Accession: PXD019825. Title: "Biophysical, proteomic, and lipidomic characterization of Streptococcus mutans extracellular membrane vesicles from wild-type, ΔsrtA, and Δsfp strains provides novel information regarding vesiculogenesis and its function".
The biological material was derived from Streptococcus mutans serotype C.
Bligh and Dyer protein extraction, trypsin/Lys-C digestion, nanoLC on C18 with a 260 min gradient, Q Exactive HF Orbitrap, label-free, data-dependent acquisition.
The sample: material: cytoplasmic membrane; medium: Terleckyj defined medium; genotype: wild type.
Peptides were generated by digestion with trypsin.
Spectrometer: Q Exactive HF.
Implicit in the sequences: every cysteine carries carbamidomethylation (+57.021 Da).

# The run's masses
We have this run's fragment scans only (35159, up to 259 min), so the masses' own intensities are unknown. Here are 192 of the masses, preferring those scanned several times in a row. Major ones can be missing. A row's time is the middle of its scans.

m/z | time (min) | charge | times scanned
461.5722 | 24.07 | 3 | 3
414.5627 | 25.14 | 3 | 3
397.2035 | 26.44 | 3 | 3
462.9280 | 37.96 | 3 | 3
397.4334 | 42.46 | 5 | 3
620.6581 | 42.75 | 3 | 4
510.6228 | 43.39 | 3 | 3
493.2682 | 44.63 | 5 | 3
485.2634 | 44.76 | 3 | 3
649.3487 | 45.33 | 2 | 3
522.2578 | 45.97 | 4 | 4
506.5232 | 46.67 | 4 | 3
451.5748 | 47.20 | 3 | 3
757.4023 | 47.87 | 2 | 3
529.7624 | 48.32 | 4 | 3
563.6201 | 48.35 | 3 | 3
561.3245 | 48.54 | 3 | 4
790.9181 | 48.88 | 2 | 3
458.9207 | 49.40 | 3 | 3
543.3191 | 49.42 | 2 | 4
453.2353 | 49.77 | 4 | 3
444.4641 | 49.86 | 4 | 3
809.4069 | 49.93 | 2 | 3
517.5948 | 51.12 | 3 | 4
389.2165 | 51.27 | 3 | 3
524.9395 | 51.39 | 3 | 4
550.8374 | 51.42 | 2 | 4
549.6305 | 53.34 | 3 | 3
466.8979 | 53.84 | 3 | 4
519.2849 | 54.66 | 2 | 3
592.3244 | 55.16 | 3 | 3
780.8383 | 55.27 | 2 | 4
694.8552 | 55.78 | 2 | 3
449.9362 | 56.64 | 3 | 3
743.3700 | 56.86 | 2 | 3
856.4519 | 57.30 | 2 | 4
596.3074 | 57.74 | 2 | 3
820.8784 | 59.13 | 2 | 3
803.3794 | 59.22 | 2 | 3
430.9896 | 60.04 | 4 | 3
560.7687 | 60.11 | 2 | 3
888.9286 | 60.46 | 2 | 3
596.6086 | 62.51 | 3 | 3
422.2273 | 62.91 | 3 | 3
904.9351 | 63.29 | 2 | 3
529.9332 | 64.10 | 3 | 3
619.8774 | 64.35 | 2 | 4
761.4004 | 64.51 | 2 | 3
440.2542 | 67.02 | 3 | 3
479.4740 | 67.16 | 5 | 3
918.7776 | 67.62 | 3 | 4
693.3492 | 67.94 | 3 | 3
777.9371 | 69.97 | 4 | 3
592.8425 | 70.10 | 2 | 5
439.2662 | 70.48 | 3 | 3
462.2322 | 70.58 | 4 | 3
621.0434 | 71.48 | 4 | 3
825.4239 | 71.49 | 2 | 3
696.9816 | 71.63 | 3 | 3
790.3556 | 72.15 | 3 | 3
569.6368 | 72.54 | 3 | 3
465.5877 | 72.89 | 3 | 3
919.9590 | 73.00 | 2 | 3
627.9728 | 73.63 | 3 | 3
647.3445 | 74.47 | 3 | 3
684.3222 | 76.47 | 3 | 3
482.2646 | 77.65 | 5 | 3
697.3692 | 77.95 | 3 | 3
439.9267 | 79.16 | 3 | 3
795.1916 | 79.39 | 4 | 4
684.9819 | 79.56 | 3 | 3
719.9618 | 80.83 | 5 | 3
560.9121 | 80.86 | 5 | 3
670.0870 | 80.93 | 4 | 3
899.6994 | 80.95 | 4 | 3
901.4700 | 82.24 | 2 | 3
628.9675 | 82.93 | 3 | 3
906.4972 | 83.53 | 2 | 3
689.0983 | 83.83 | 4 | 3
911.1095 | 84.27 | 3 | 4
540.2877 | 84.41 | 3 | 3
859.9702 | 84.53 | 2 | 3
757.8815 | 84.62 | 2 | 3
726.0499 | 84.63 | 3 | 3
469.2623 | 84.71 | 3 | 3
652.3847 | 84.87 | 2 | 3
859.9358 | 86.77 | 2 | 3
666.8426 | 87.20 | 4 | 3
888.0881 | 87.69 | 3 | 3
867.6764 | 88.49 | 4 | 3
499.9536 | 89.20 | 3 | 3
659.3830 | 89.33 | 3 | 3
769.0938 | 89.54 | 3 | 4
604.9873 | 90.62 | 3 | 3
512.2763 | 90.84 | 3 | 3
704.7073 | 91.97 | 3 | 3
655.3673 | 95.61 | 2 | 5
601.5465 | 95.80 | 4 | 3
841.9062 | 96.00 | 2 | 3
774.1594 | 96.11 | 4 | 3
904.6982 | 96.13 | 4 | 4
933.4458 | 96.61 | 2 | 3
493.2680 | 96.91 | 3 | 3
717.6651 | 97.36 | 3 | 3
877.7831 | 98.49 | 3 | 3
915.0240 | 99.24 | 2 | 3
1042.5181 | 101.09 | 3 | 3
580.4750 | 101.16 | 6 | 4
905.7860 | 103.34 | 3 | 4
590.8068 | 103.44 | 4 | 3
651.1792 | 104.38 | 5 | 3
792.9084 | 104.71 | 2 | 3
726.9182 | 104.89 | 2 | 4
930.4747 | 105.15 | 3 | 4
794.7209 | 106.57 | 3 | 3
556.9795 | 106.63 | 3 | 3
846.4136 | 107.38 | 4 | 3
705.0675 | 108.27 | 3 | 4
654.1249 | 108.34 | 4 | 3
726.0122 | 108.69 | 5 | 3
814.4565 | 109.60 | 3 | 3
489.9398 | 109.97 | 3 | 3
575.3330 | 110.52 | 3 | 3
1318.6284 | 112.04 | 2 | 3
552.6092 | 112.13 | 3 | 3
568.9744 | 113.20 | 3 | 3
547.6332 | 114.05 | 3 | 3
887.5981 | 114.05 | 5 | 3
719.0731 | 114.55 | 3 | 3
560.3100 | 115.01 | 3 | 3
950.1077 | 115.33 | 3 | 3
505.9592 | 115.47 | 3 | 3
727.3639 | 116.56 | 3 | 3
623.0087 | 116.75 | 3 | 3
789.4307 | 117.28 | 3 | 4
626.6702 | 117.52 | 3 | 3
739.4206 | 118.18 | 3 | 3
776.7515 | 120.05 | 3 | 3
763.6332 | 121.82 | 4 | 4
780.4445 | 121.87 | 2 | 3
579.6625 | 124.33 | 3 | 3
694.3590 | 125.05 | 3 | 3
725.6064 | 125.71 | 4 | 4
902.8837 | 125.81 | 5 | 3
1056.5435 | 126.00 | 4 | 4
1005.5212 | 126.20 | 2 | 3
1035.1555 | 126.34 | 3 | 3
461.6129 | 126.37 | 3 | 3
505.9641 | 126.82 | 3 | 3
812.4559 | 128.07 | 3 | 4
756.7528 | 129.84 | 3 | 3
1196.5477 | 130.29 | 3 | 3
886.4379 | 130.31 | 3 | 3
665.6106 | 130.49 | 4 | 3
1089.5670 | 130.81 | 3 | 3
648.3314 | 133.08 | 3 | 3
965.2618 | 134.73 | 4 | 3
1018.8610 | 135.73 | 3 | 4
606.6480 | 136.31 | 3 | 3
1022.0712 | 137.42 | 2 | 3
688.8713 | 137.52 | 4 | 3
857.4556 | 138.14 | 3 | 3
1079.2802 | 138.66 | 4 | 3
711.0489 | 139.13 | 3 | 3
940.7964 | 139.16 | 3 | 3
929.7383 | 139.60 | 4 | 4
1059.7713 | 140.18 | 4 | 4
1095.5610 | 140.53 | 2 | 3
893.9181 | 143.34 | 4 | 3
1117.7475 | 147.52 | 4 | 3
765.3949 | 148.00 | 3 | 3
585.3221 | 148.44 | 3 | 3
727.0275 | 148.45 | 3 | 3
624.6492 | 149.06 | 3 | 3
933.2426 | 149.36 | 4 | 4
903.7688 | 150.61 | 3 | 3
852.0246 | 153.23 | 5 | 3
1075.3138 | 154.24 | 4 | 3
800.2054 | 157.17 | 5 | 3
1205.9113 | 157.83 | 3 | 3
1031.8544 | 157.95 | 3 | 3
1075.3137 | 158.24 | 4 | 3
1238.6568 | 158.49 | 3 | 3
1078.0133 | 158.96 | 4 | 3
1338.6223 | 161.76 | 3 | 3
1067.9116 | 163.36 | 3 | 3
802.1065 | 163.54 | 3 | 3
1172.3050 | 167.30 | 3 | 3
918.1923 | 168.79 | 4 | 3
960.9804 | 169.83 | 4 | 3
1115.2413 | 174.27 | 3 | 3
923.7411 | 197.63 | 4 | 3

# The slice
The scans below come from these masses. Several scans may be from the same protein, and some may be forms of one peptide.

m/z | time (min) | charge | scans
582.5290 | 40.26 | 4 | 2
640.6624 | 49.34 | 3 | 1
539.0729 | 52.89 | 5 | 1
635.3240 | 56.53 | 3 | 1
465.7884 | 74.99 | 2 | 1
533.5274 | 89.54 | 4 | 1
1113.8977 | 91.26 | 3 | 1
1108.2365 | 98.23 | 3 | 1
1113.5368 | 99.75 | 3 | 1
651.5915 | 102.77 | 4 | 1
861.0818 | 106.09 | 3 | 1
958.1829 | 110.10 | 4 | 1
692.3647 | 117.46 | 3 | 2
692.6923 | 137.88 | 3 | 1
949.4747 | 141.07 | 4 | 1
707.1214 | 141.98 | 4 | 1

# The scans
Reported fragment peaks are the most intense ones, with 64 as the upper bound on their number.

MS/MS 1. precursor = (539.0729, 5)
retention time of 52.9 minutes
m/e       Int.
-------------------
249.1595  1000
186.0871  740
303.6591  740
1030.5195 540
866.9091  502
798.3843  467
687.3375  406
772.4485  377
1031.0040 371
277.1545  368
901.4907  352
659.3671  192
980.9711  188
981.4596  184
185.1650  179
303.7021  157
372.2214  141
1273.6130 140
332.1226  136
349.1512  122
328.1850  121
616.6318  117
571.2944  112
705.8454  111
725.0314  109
Suggested sequence: AVGQYLVDIHGQHDQEELMRPQK
Probability correct: 99%
Next best: none close
Explained peaks:
internal-YL-CO 249.1595
internal-GQ 186.0871
y(8)+ 1030.5195
y(14)++ 866.9091
y(13)++ 798.3843
y(17)+++ 687.3375
y(6)+ 772.4485
internal-YL 277.1545
y(7)+ 901.4907
y(5)+ 659.3671
y(16)++ 980.9711
y(3)+ 372.2214
y(10)+ 1273.6130
internal-GQY 349.1512
internal-LVD 328.1850
y(9)-NH3++ 571.2944
y(11)++ 705.8454
y(18)+++ 725.0314

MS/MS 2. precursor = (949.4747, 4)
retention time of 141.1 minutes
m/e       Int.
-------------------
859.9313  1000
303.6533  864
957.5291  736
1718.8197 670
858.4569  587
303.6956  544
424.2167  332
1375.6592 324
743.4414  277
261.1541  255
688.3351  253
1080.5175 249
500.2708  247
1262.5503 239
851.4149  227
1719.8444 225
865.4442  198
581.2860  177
Suggested sequence: TGEVINWNGYQLVVAMMGIPNTNDNHIYLLYNK
Probability correct: 60%
Next best: none close
Explained peaks:
y(14)++ 859.9313
y(14)+ 1718.8197
y(3)+ 424.2167
b(12)+ 1375.6592
y(2)+ 261.1541
b(5)+ 500.2708
y(14)-NH3++ 851.4149

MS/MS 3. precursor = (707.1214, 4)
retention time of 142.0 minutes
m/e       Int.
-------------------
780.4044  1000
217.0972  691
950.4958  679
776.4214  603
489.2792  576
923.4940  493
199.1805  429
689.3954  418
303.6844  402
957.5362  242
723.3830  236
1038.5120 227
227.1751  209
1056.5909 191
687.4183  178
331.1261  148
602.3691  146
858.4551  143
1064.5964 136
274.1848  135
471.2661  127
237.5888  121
Suggested sequence: LIVDTLTNAYVLLDNEDFSSLTNVR
Probability correct: 90%
Next best: none close
Explained peaks:
y(7)+ 776.4214
y(4)+ 489.2792
y(8)+ 923.4940
a(2)+ 199.1805
y(6)+ 689.3954
y(9)+ 1038.5120
b(2)+ 227.1751
y(5)+ 602.3691
y(2)+ 274.1848
y(4)-H2O+ 471.2661

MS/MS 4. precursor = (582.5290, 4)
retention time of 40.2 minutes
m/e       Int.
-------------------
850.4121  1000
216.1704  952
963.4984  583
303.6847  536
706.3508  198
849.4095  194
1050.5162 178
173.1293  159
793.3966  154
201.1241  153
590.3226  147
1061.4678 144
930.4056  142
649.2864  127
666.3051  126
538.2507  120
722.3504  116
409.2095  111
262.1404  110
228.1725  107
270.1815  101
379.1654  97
Suggested sequence: VKLTSDAQTGHQMTYQEFDK
Probability correct: 90%
Next best: none close
Explained peaks:
y(8)+ 1061.4678
y(7)+ 930.4056
y(5)-NH3+ 649.2864
y(5)+ 666.3051
y(4)+ 538.2507
y(3)+ 409.2095
y(2)+ 262.1404
b(2)+ 228.1725

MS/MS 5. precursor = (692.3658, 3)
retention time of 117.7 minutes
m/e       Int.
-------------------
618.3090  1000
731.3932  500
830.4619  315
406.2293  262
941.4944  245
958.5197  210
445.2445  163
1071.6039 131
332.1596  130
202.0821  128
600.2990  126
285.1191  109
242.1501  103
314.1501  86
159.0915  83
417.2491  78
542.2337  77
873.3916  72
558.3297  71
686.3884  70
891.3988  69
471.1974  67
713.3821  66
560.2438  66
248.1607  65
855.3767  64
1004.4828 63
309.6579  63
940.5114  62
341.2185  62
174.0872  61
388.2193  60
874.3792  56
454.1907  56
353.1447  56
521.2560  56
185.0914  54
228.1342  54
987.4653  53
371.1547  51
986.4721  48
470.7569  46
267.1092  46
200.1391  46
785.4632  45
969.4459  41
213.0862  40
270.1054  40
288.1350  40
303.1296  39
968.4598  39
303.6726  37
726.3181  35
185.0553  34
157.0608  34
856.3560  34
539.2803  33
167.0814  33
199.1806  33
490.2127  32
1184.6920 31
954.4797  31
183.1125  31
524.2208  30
Suggested sequence: NSTWAPSFLIQVLPDGTTK
Probability correct: 99%
Next best: none close
Explained peaks:
y(6)+ 618.3090
y(7)+ 731.3932
y(8)+ 830.4619
y(4)+ 406.2293
y(9)-NH3+ 941.4944
y(9)+ 958.5197
internal-PSFL 445.2445
y(10)+ 1071.6039
internal-PSF 332.1596
b(2)+ 202.0821
y(6)-H2O+ 600.2990
b(3)-H2O+ 285.1191
internal-IQ 242.1501
internal-PSF-H2O 314.1501
immonium W 159.0915
b(5)-H2O+ 542.2337
b(8)-H2O+ 873.3916
internal-PSFLI 558.3297
internal-PSFLIQ 686.3884
b(8)+ 891.3988
b(4)-H2O+ 471.1974
y(7)-H2O+ 713.3821
b(5)+ 560.2438
y(2)+ 248.1607
b(9)+ 1004.4828
y(6)++ 309.6579
y(9)-H2O+ 940.5114
internal-IQV 341.2185
a(2)+ 174.0872
y(4)-H2O+ 388.2193
b(8)-NH3+ 874.3792
y(5)+ 521.2560
internal-PS 185.0914
internal-QV 228.1342
b(9)-NH3+ 987.4653
internal-PDGT 371.1547
b(9)-H2O+ 986.4721
y(9)-H2O++ 470.7569
internal-QV-CO 200.1391
internal-PD 213.0862
internal-TW 288.1350
b(3)+ 303.1296
b(7)-H2O+ 726.3181
b(2)-NH3+ 185.0553
internal-PS-H2O 167.0814
y(11)+ 1184.6920

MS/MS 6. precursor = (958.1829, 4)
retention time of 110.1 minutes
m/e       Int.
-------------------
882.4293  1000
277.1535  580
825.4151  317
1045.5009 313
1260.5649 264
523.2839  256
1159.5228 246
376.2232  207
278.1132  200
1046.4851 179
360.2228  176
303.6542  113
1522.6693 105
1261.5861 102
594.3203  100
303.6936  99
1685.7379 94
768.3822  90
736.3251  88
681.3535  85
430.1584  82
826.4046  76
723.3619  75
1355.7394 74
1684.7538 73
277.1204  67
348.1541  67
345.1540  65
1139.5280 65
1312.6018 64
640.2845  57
Suggested sequence: YLVFEASTGTENYQGEDQIYNFTNYGGSSAYNVK
Probability correct: 90%
Next best: none close
Explained peaks:
y(9)+ 882.4293
b(2)+ 277.1535
y(8)+ 825.4151
y(10)+ 1045.5009
y(12)+ 1260.5649
b(4)+ 523.2839
y(11)+ 1159.5228
b(3)+ 376.2232
internal-NY 278.1132
y(3)+ 360.2228
y(5)+ 594.3203
y(7)+ 768.3822
y(6)+ 681.3535
internal-QGED 430.1584
b(6)+ 723.3619
y(15)+ 1684.7538
internal-FEA 348.1541
b(12)+ 1312.6018

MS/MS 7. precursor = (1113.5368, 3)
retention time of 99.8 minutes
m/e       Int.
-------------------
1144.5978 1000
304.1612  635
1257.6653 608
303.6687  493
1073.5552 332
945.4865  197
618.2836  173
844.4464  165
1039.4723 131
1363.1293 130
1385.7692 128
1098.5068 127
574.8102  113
Suggested sequence: LTSDAQTGHQMTYQEFDKIAQTLIAQDER
Probability correct: 90%
Next best: none close
Explained peaks:
y(10)+ 1144.5978
y(2)+ 304.1612
y(11)+ 1257.6653
y(9)+ 1073.5552
y(8)+ 945.4865
y(5)+ 618.2836
y(7)+ 844.4464
b(10)+ 1039.4723
y(12)+ 1385.7692

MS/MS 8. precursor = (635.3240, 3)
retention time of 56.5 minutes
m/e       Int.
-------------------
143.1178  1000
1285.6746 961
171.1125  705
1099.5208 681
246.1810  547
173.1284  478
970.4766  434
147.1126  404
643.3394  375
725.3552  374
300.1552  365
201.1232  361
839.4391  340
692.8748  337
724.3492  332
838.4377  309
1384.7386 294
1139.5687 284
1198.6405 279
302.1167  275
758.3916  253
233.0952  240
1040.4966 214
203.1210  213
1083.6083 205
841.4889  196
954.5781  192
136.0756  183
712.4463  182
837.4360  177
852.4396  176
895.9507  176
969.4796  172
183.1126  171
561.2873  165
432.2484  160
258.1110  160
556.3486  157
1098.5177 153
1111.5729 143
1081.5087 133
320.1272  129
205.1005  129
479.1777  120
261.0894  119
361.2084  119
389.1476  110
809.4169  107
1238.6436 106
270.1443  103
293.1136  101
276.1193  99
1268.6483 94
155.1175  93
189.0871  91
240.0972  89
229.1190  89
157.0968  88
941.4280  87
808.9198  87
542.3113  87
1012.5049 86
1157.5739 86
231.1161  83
Suggested sequence: LSSTMVSDELERPNVVK
Probability correct: 90%
Next best: none close
Explained peaks:
y(11)+ 1285.6746
y(2)+ 246.1810
y(3)++ 173.1284
y(1)+ 147.1126
y(11)++ 643.3394
b(2)+ 201.1232
y(12)++ 692.8748
y(12)+ 1384.7386
y(10)+ 1198.6405
internal-STM-H2O 302.1167
y(13)++ 758.3916
internal-TM 233.0952
internal-MV-CO 203.1210
y(9)+ 1083.6083
y(7)+ 841.4889
y(8)+ 954.5781
y(6)+ 712.4463
y(15)++ 852.4396
y(16)++ 895.9507
b(2)-H2O+ 183.1126
y(5)+ 556.3486
internal-STM 320.1272
internal-TM-CO 205.1005
y(14)++ isotope 809.4169
b(3)-H2O+ 270.1443
internal-SST 276.1193
y(11)-NH3+ 1268.6483
internal-ST 189.0871
y(14)++ 808.9198
y(9)++ 542.3113
internal-MV 231.1161

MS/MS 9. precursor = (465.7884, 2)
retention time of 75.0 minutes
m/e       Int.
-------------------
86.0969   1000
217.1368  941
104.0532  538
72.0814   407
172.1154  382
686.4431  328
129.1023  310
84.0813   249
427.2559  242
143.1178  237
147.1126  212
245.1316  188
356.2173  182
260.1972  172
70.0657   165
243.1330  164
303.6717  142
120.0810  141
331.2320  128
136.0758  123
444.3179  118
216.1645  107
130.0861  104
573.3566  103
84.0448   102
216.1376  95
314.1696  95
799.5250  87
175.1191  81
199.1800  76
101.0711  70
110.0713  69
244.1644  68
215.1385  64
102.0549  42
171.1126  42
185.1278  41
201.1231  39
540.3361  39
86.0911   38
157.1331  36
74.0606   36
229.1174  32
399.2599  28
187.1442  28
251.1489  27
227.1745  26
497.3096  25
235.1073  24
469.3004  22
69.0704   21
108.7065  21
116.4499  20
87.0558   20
Suggested sequence: MLLEIAIK
Probability correct: 99%
Next best: none close
Explained peaks:
immonium L/I 86.0969
a(2)+ 217.1368
immonium M 104.0532
y(6)+ 686.4431
y(1)-H2O+ 129.1023
immonium K-NH3 84.0813
internal-LEIA 427.2559
y(1)+ 147.1126
b(2)+ 245.1316
internal-LLE 356.2173
y(2)+ 260.1972
internal-LE 243.1330
y(3)+ 331.2320
y(4)+ 444.3179
y(1)-NH3+ 130.0861
y(5)+ 573.3566
immonium E-H2O 84.0448
internal-EIA 314.1696
y(7)+ 799.5250
internal-LL-CO 199.1800
internal-LE-CO 215.1385
immonium E 102.0549
internal-IA 185.1278
internal-IA-CO 157.1331
internal-LL 227.1745
internal-LLEI 469.3004

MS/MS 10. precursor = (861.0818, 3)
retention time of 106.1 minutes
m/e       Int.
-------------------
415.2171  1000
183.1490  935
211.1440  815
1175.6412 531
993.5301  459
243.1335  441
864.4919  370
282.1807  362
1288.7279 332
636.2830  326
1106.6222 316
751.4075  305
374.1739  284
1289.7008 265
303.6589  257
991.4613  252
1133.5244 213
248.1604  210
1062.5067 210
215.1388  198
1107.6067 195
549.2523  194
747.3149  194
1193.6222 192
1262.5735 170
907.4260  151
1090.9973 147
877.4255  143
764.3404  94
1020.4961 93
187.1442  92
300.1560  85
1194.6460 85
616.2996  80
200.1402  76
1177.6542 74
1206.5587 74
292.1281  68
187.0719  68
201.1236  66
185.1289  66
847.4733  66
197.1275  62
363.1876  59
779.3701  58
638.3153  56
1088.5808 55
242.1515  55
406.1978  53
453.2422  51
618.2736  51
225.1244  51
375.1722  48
Suggested sequence: IEMLEYQIGEIEAANLQSGEDTK
Probability correct: 99%
Next best: none close
Explained peaks:
b(2)+ 243.1335
y(6)+ 636.2830
b(3)+ 374.1739
y(9)+ 991.4613
y(2)+ 248.1604
y(10)+ 1062.5067
a(2)+ 215.1388
y(5)+ 549.2523
y(7)-NH3+ 747.3149
y(12)+ 1262.5735
b(7)+ 907.4260
y(8)+ 877.4255
y(7)+ 764.3404
b(8)+ 1020.4961
internal-IGE 300.1560
b(5)+ 616.2996
b(10)+ 1206.5587
y(3)+ 363.1876
b(6)+ 779.3701
internal-LEY 406.1978
y(6)-H2O+ 618.2736
b(2)-H2O+ 225.1244
Apparently also in the isolation window: TLHTANLIEISIPIAD (2+), giving y(4)+ 415.2171, b(4)+ 453.2422, b(7)+ 751.4075, b(8)+ 864.4919, b(9)+ 993.5301, b(10)+ 1106.6222

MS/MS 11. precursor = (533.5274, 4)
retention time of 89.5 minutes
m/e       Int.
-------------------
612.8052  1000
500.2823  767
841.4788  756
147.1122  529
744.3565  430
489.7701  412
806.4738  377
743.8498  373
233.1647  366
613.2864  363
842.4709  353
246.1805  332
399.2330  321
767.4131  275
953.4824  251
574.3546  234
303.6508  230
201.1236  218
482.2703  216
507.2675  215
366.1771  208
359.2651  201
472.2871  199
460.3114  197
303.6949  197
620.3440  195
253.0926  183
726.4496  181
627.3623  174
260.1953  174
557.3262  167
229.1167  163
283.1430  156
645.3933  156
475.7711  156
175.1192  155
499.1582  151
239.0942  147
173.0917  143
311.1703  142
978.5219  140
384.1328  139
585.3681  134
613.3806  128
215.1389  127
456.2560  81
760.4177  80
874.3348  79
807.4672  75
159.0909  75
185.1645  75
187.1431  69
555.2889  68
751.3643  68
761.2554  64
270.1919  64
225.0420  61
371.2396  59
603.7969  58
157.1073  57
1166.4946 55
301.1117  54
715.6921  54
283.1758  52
Suggested sequence: RLETILDHMDFDANTLVK
Probability correct: 99%
Next best: none close
Explained peaks:
b(10)++ 612.8052
b(4)+ 500.2823
b(7)+ 841.4788
y(1)+ 147.1122
b(12)++ isotope 744.3565
b(8)++ 489.7701
b(12)++ 743.8498
y(2)+ 246.1805
b(3)+ 399.2330
y(5)+ 574.3546
internal-LD-CO 201.1236
b(4)-H2O+ 482.2703
internal-LDH 366.1771
y(3)+ 359.2651
a(4)+ 472.2871
y(4)+ 460.3114
internal-DH 253.0926
b(6)+ 726.4496
y(5)-NH3+ 557.3262
internal-LD 229.1167
y(6)+ 645.3933
internal-DHMD 499.1582
b(8)+ 978.5219
internal-DHM 384.1328
internal-TI 215.1389
y(7)+ 760.4177
internal-TI-CO 187.1431
b(9)++ 555.2889
b(2)+ 270.1919
a(3)+ 371.2396
b(10)-H2O++ 603.7969
internal-DAN 301.1117

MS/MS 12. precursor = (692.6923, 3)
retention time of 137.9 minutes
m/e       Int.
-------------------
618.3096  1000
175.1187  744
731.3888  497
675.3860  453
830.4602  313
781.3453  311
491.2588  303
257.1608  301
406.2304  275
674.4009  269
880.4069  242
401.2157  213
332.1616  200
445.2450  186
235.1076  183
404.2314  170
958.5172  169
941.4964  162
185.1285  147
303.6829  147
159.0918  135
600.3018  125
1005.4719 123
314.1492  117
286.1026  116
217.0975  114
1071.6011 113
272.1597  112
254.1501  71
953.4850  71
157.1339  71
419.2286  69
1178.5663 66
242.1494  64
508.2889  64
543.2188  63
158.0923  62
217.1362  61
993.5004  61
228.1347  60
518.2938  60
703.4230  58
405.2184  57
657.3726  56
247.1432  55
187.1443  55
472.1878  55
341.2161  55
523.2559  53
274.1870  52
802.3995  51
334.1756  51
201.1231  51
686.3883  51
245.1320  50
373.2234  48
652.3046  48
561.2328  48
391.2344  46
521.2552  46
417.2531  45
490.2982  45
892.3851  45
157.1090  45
Against scan 5, this peptide measures about 0.98 Da heavier. Shared peaks include scan 5's y(4)+, y(5)+, y(6)+, y(7)+, y(8)+, y(9)+ and y(10)+. Moved by the same mass: that scan's b(5)+ to 561.2328, b(8)+ to 892.3851, b(9)+ to 1005.4719.
Suggested sequence: N[Deamidated]STWAPSFLIQVLPDGTTK
Probability correct: 95%
Next best: none close
Explained peaks:
y(6)+ 618.3096
y(7)+ 731.3888
y(8)+ 830.4602
y(4)+ 406.2304
internal-PSF 332.1616
internal-PSFL 445.2450
y(9)+ 958.5172
y(9)-NH3+ 941.4964
immonium W 159.0918
y(6)-H2O+ 600.3018
b(9)+ 1005.4719
internal-PSF-H2O 314.1492
b(3)-H2O+ 286.1026
y(10)+ 1071.6011
b(5)-H2O+ 543.2188
y(12)-H2O++ 657.3726
b(4)-H2O+ 472.1878
internal-IQV 341.2161
internal-PSFLIQ 686.3883
b(5)+ 561.2328
y(5)+ 521.2552
b(8)+ 892.3851

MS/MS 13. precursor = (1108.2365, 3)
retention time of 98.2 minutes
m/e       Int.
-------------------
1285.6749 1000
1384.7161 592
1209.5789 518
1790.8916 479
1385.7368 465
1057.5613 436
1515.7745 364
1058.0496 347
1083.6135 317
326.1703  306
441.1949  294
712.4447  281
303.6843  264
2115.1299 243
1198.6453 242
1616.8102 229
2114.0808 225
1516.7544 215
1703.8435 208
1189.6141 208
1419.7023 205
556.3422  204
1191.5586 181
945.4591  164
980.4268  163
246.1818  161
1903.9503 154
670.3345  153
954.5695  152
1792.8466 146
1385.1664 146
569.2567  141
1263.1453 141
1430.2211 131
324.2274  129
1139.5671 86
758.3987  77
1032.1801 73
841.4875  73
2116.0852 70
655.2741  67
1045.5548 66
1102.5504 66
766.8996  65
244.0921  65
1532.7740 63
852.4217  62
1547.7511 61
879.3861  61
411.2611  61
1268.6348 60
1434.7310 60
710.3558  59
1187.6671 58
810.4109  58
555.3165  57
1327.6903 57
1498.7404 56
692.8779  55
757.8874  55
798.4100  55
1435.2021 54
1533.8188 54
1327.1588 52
Relative to scan 8, the neutral mass is about 1418.74 Da heavier. Recurring here: that scan's y(8)+, y(9)+, y(10)+, y(11)+, y(12)+, y(12)++, y(13)++ and y(15)++.
Suggested sequence: KTPEVDQFYTPLLSSTMVSDELERPNVVK
Probability correct: 99%
Next best: none close
Explained peaks:
y(11)+ 1285.6749
y(12)+ 1384.7161
b(10)+ 1209.5789
y(16)+ 1790.8916
y(19)++ 1057.5613
y(13)+ 1515.7745
y(9)+ 1083.6135
internal-PEV 326.1703
internal-PEVD 441.1949
y(6)+ 712.4447
y(10)+ 1198.6453
y(14)+ 1616.8102
y(19)+ 2114.0808
y(15)+ 1703.8435
y(21)++ 1189.6141
b(12)+ 1419.7023
y(5)+ 556.3422
b(10)-H2O+ 1191.5586
b(8)+ 945.4591
y(2)+ 246.1818
y(17)+ 1903.9503
b(6)+ 670.3345
y(8)+ 954.5695
internal-PEVDQ 569.2567
y(22)++ 1263.1453
internal-PLL 324.2274
y(13)++ 758.3987
y(7)+ 841.4875
precursor-NH3+++ 1102.5504
b(13)++ 766.8996
internal-DQ 244.0921
b(13)+ 1532.7740
y(15)++ 852.4217
internal-PLLS 411.2611
y(11)-NH3+ 1268.6348
b(12)++ 710.3558
b(14)++ 810.4109
b(5)+ 555.3165
y(26)++ 1498.7404
y(12)++ 692.8779
b(13)-H2O++ 757.8874
b(7)+ 798.4100
y(23)++ 1327.1588

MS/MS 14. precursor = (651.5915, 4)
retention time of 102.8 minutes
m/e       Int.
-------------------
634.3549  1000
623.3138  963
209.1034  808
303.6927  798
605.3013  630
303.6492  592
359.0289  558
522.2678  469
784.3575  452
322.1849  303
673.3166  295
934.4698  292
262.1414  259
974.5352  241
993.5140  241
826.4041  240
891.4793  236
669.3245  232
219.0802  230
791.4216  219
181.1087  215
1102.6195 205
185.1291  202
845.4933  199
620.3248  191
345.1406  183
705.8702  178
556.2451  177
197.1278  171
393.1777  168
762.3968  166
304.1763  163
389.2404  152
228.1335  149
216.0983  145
Suggested sequence: HAIAETLSQEIKQELKDLYMDK
Probability correct: 99%
Next best: none close
Explained peaks:
b(6)+ 623.3138
b(2)+ 209.1034
b(6)-H2O+ 605.3013
b(5)+ 522.2678
y(6)+ 784.3575
b(3)+ 322.1849
y(15)++ 934.4698
y(2)+ 262.1414
y(5)+ 669.3245
a(2)+ 181.1087
internal-AI 185.1291
internal-SQE 345.1406
y(11)++ 705.8702
y(4)+ 556.2451
y(3)+ 393.1777
y(12)++ 762.3968
b(3)-H2O+ 304.1763
internal-SQ 216.0983

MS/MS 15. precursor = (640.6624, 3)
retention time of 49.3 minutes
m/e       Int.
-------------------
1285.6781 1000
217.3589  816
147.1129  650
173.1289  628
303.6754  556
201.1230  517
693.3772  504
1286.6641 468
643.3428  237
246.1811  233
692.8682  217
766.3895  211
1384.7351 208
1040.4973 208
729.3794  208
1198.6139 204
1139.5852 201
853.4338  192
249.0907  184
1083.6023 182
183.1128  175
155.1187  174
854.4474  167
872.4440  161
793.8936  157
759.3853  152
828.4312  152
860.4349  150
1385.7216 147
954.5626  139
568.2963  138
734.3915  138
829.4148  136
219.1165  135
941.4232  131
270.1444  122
Compared with scan 8, this peptide measures about 16.02 Da heavier. The peaks in common include scan 8's y(2)+, y(3)++, y(8)+, y(9)+, y(11)+, y(11)++, y(12)+ and y(12)++. Moved by the same mass, divided by the ion's charge: scan 8's y(13)++ to 766.3895, y(15)++ to 860.4349.
Suggested sequence: LSSTM[Oxidation]VSDELERPNVVK
Probability correct: 99%
Next best: none close
Explained peaks:
y(11)+ 1285.6781
y(1)+ 147.1129
y(3)++ 173.1289
b(2)+ 201.1230
y(11)++ 643.3428
y(2)+ 246.1811
y(12)++ 692.8682
y(13)++ 766.3895
y(12)+ 1384.7351
internal-TM[Oxidation] 249.0907
y(9)+ 1083.6023
b(2)-H2O+ 183.1128
y(15)-CH4SO++ 828.4312
y(15)++ 860.4349
y(8)+ 954.5626
y(13)-CH4SO++ 734.3915
b(3)-H2O+ 270.1444

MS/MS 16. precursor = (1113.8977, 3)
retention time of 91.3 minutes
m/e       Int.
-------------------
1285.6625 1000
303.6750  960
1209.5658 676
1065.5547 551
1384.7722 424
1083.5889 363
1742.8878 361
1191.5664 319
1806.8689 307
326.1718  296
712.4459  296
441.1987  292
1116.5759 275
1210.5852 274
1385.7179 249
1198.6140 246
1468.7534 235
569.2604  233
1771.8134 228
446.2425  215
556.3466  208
Suggested sequence: KTPEVDQFYTPLLSSTM[Oxidation]VSDELERPNVVK picked at isotope +1
Probability correct: 60%
Next best: none close
Explained peaks:
y(11)+ 1285.6625
b(10)+ 1209.5658
y(19)++ 1065.5547
y(9)+ 1083.5889
y(16)-CH4SO+ 1742.8878
b(10)-H2O+ 1191.5664
y(16)+ 1806.8689
y(6)+ 712.4459
y(10)+ 1198.6140
y(5)+ 556.3466

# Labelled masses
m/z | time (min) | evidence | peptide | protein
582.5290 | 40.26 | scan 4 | VKLTSDAQTGHQMTYQEFDK | ftf
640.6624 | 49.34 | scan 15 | LSSTM[Oxidation]VSDELERPNVVK | ftf
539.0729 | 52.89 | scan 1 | AVGQYLVDIHGQHDQEELMRPQK | recN
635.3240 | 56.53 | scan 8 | LSSTMVSDELERPNVVK | ftf
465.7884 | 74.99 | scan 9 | MLLEIAIK | recN
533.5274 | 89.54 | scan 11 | RLETILDHMDFDANTLVK | recN
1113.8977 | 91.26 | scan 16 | KTPEVDQFYTPLLSSTM[Oxidation]VSDELERPNVVK picked at isotope +1 (uncertain) | ftf, if the peptide is right
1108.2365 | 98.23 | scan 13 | KTPEVDQFYTPLLSSTMVSDELERPNVVK | ftf
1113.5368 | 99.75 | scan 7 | LTSDAQTGHQMTYQEFDKIAQTLIAQDER | ftf
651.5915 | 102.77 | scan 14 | HAIAETLSQEIKQELKDLYMDK | recN
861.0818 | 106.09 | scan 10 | IEMLEYQIGEIEAANLQSGEDTK | recN
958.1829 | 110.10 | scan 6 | YLVFEASTGTENYQGEDQIYNFTNYGGSSAYNVK | ftf
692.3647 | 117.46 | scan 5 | NSTWAPSFLIQVLPDGTTK | ftf
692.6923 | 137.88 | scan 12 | N[Deamidated]STWAPSFLIQVLPDGTTK | ftf
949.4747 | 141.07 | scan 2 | TGEVINWNGYQLVVAMMGIPNTNDNHIYLLYNK (uncertain) | ftf, if the peptide is right
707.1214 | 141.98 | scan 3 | LIVDTLTNAYVLLDNEDFSSLTNVR | a variant or close relative of recN

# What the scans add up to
- Scans 1, 3, 9, 10, 11 and 14: 6 peptides of DNA repair protein RecN (recN, A0AAX1K0N0) or of its close relatives.
- Scans 4, 5, 6, 7, 8, 12, 13 and 15: 6 peptides of Levansucrase (ftf, P11701). These scans cover residues 182-212, 412-445, 477-505 and 607-625 of its 795 residues. Scans 2 and 16 may belong here too.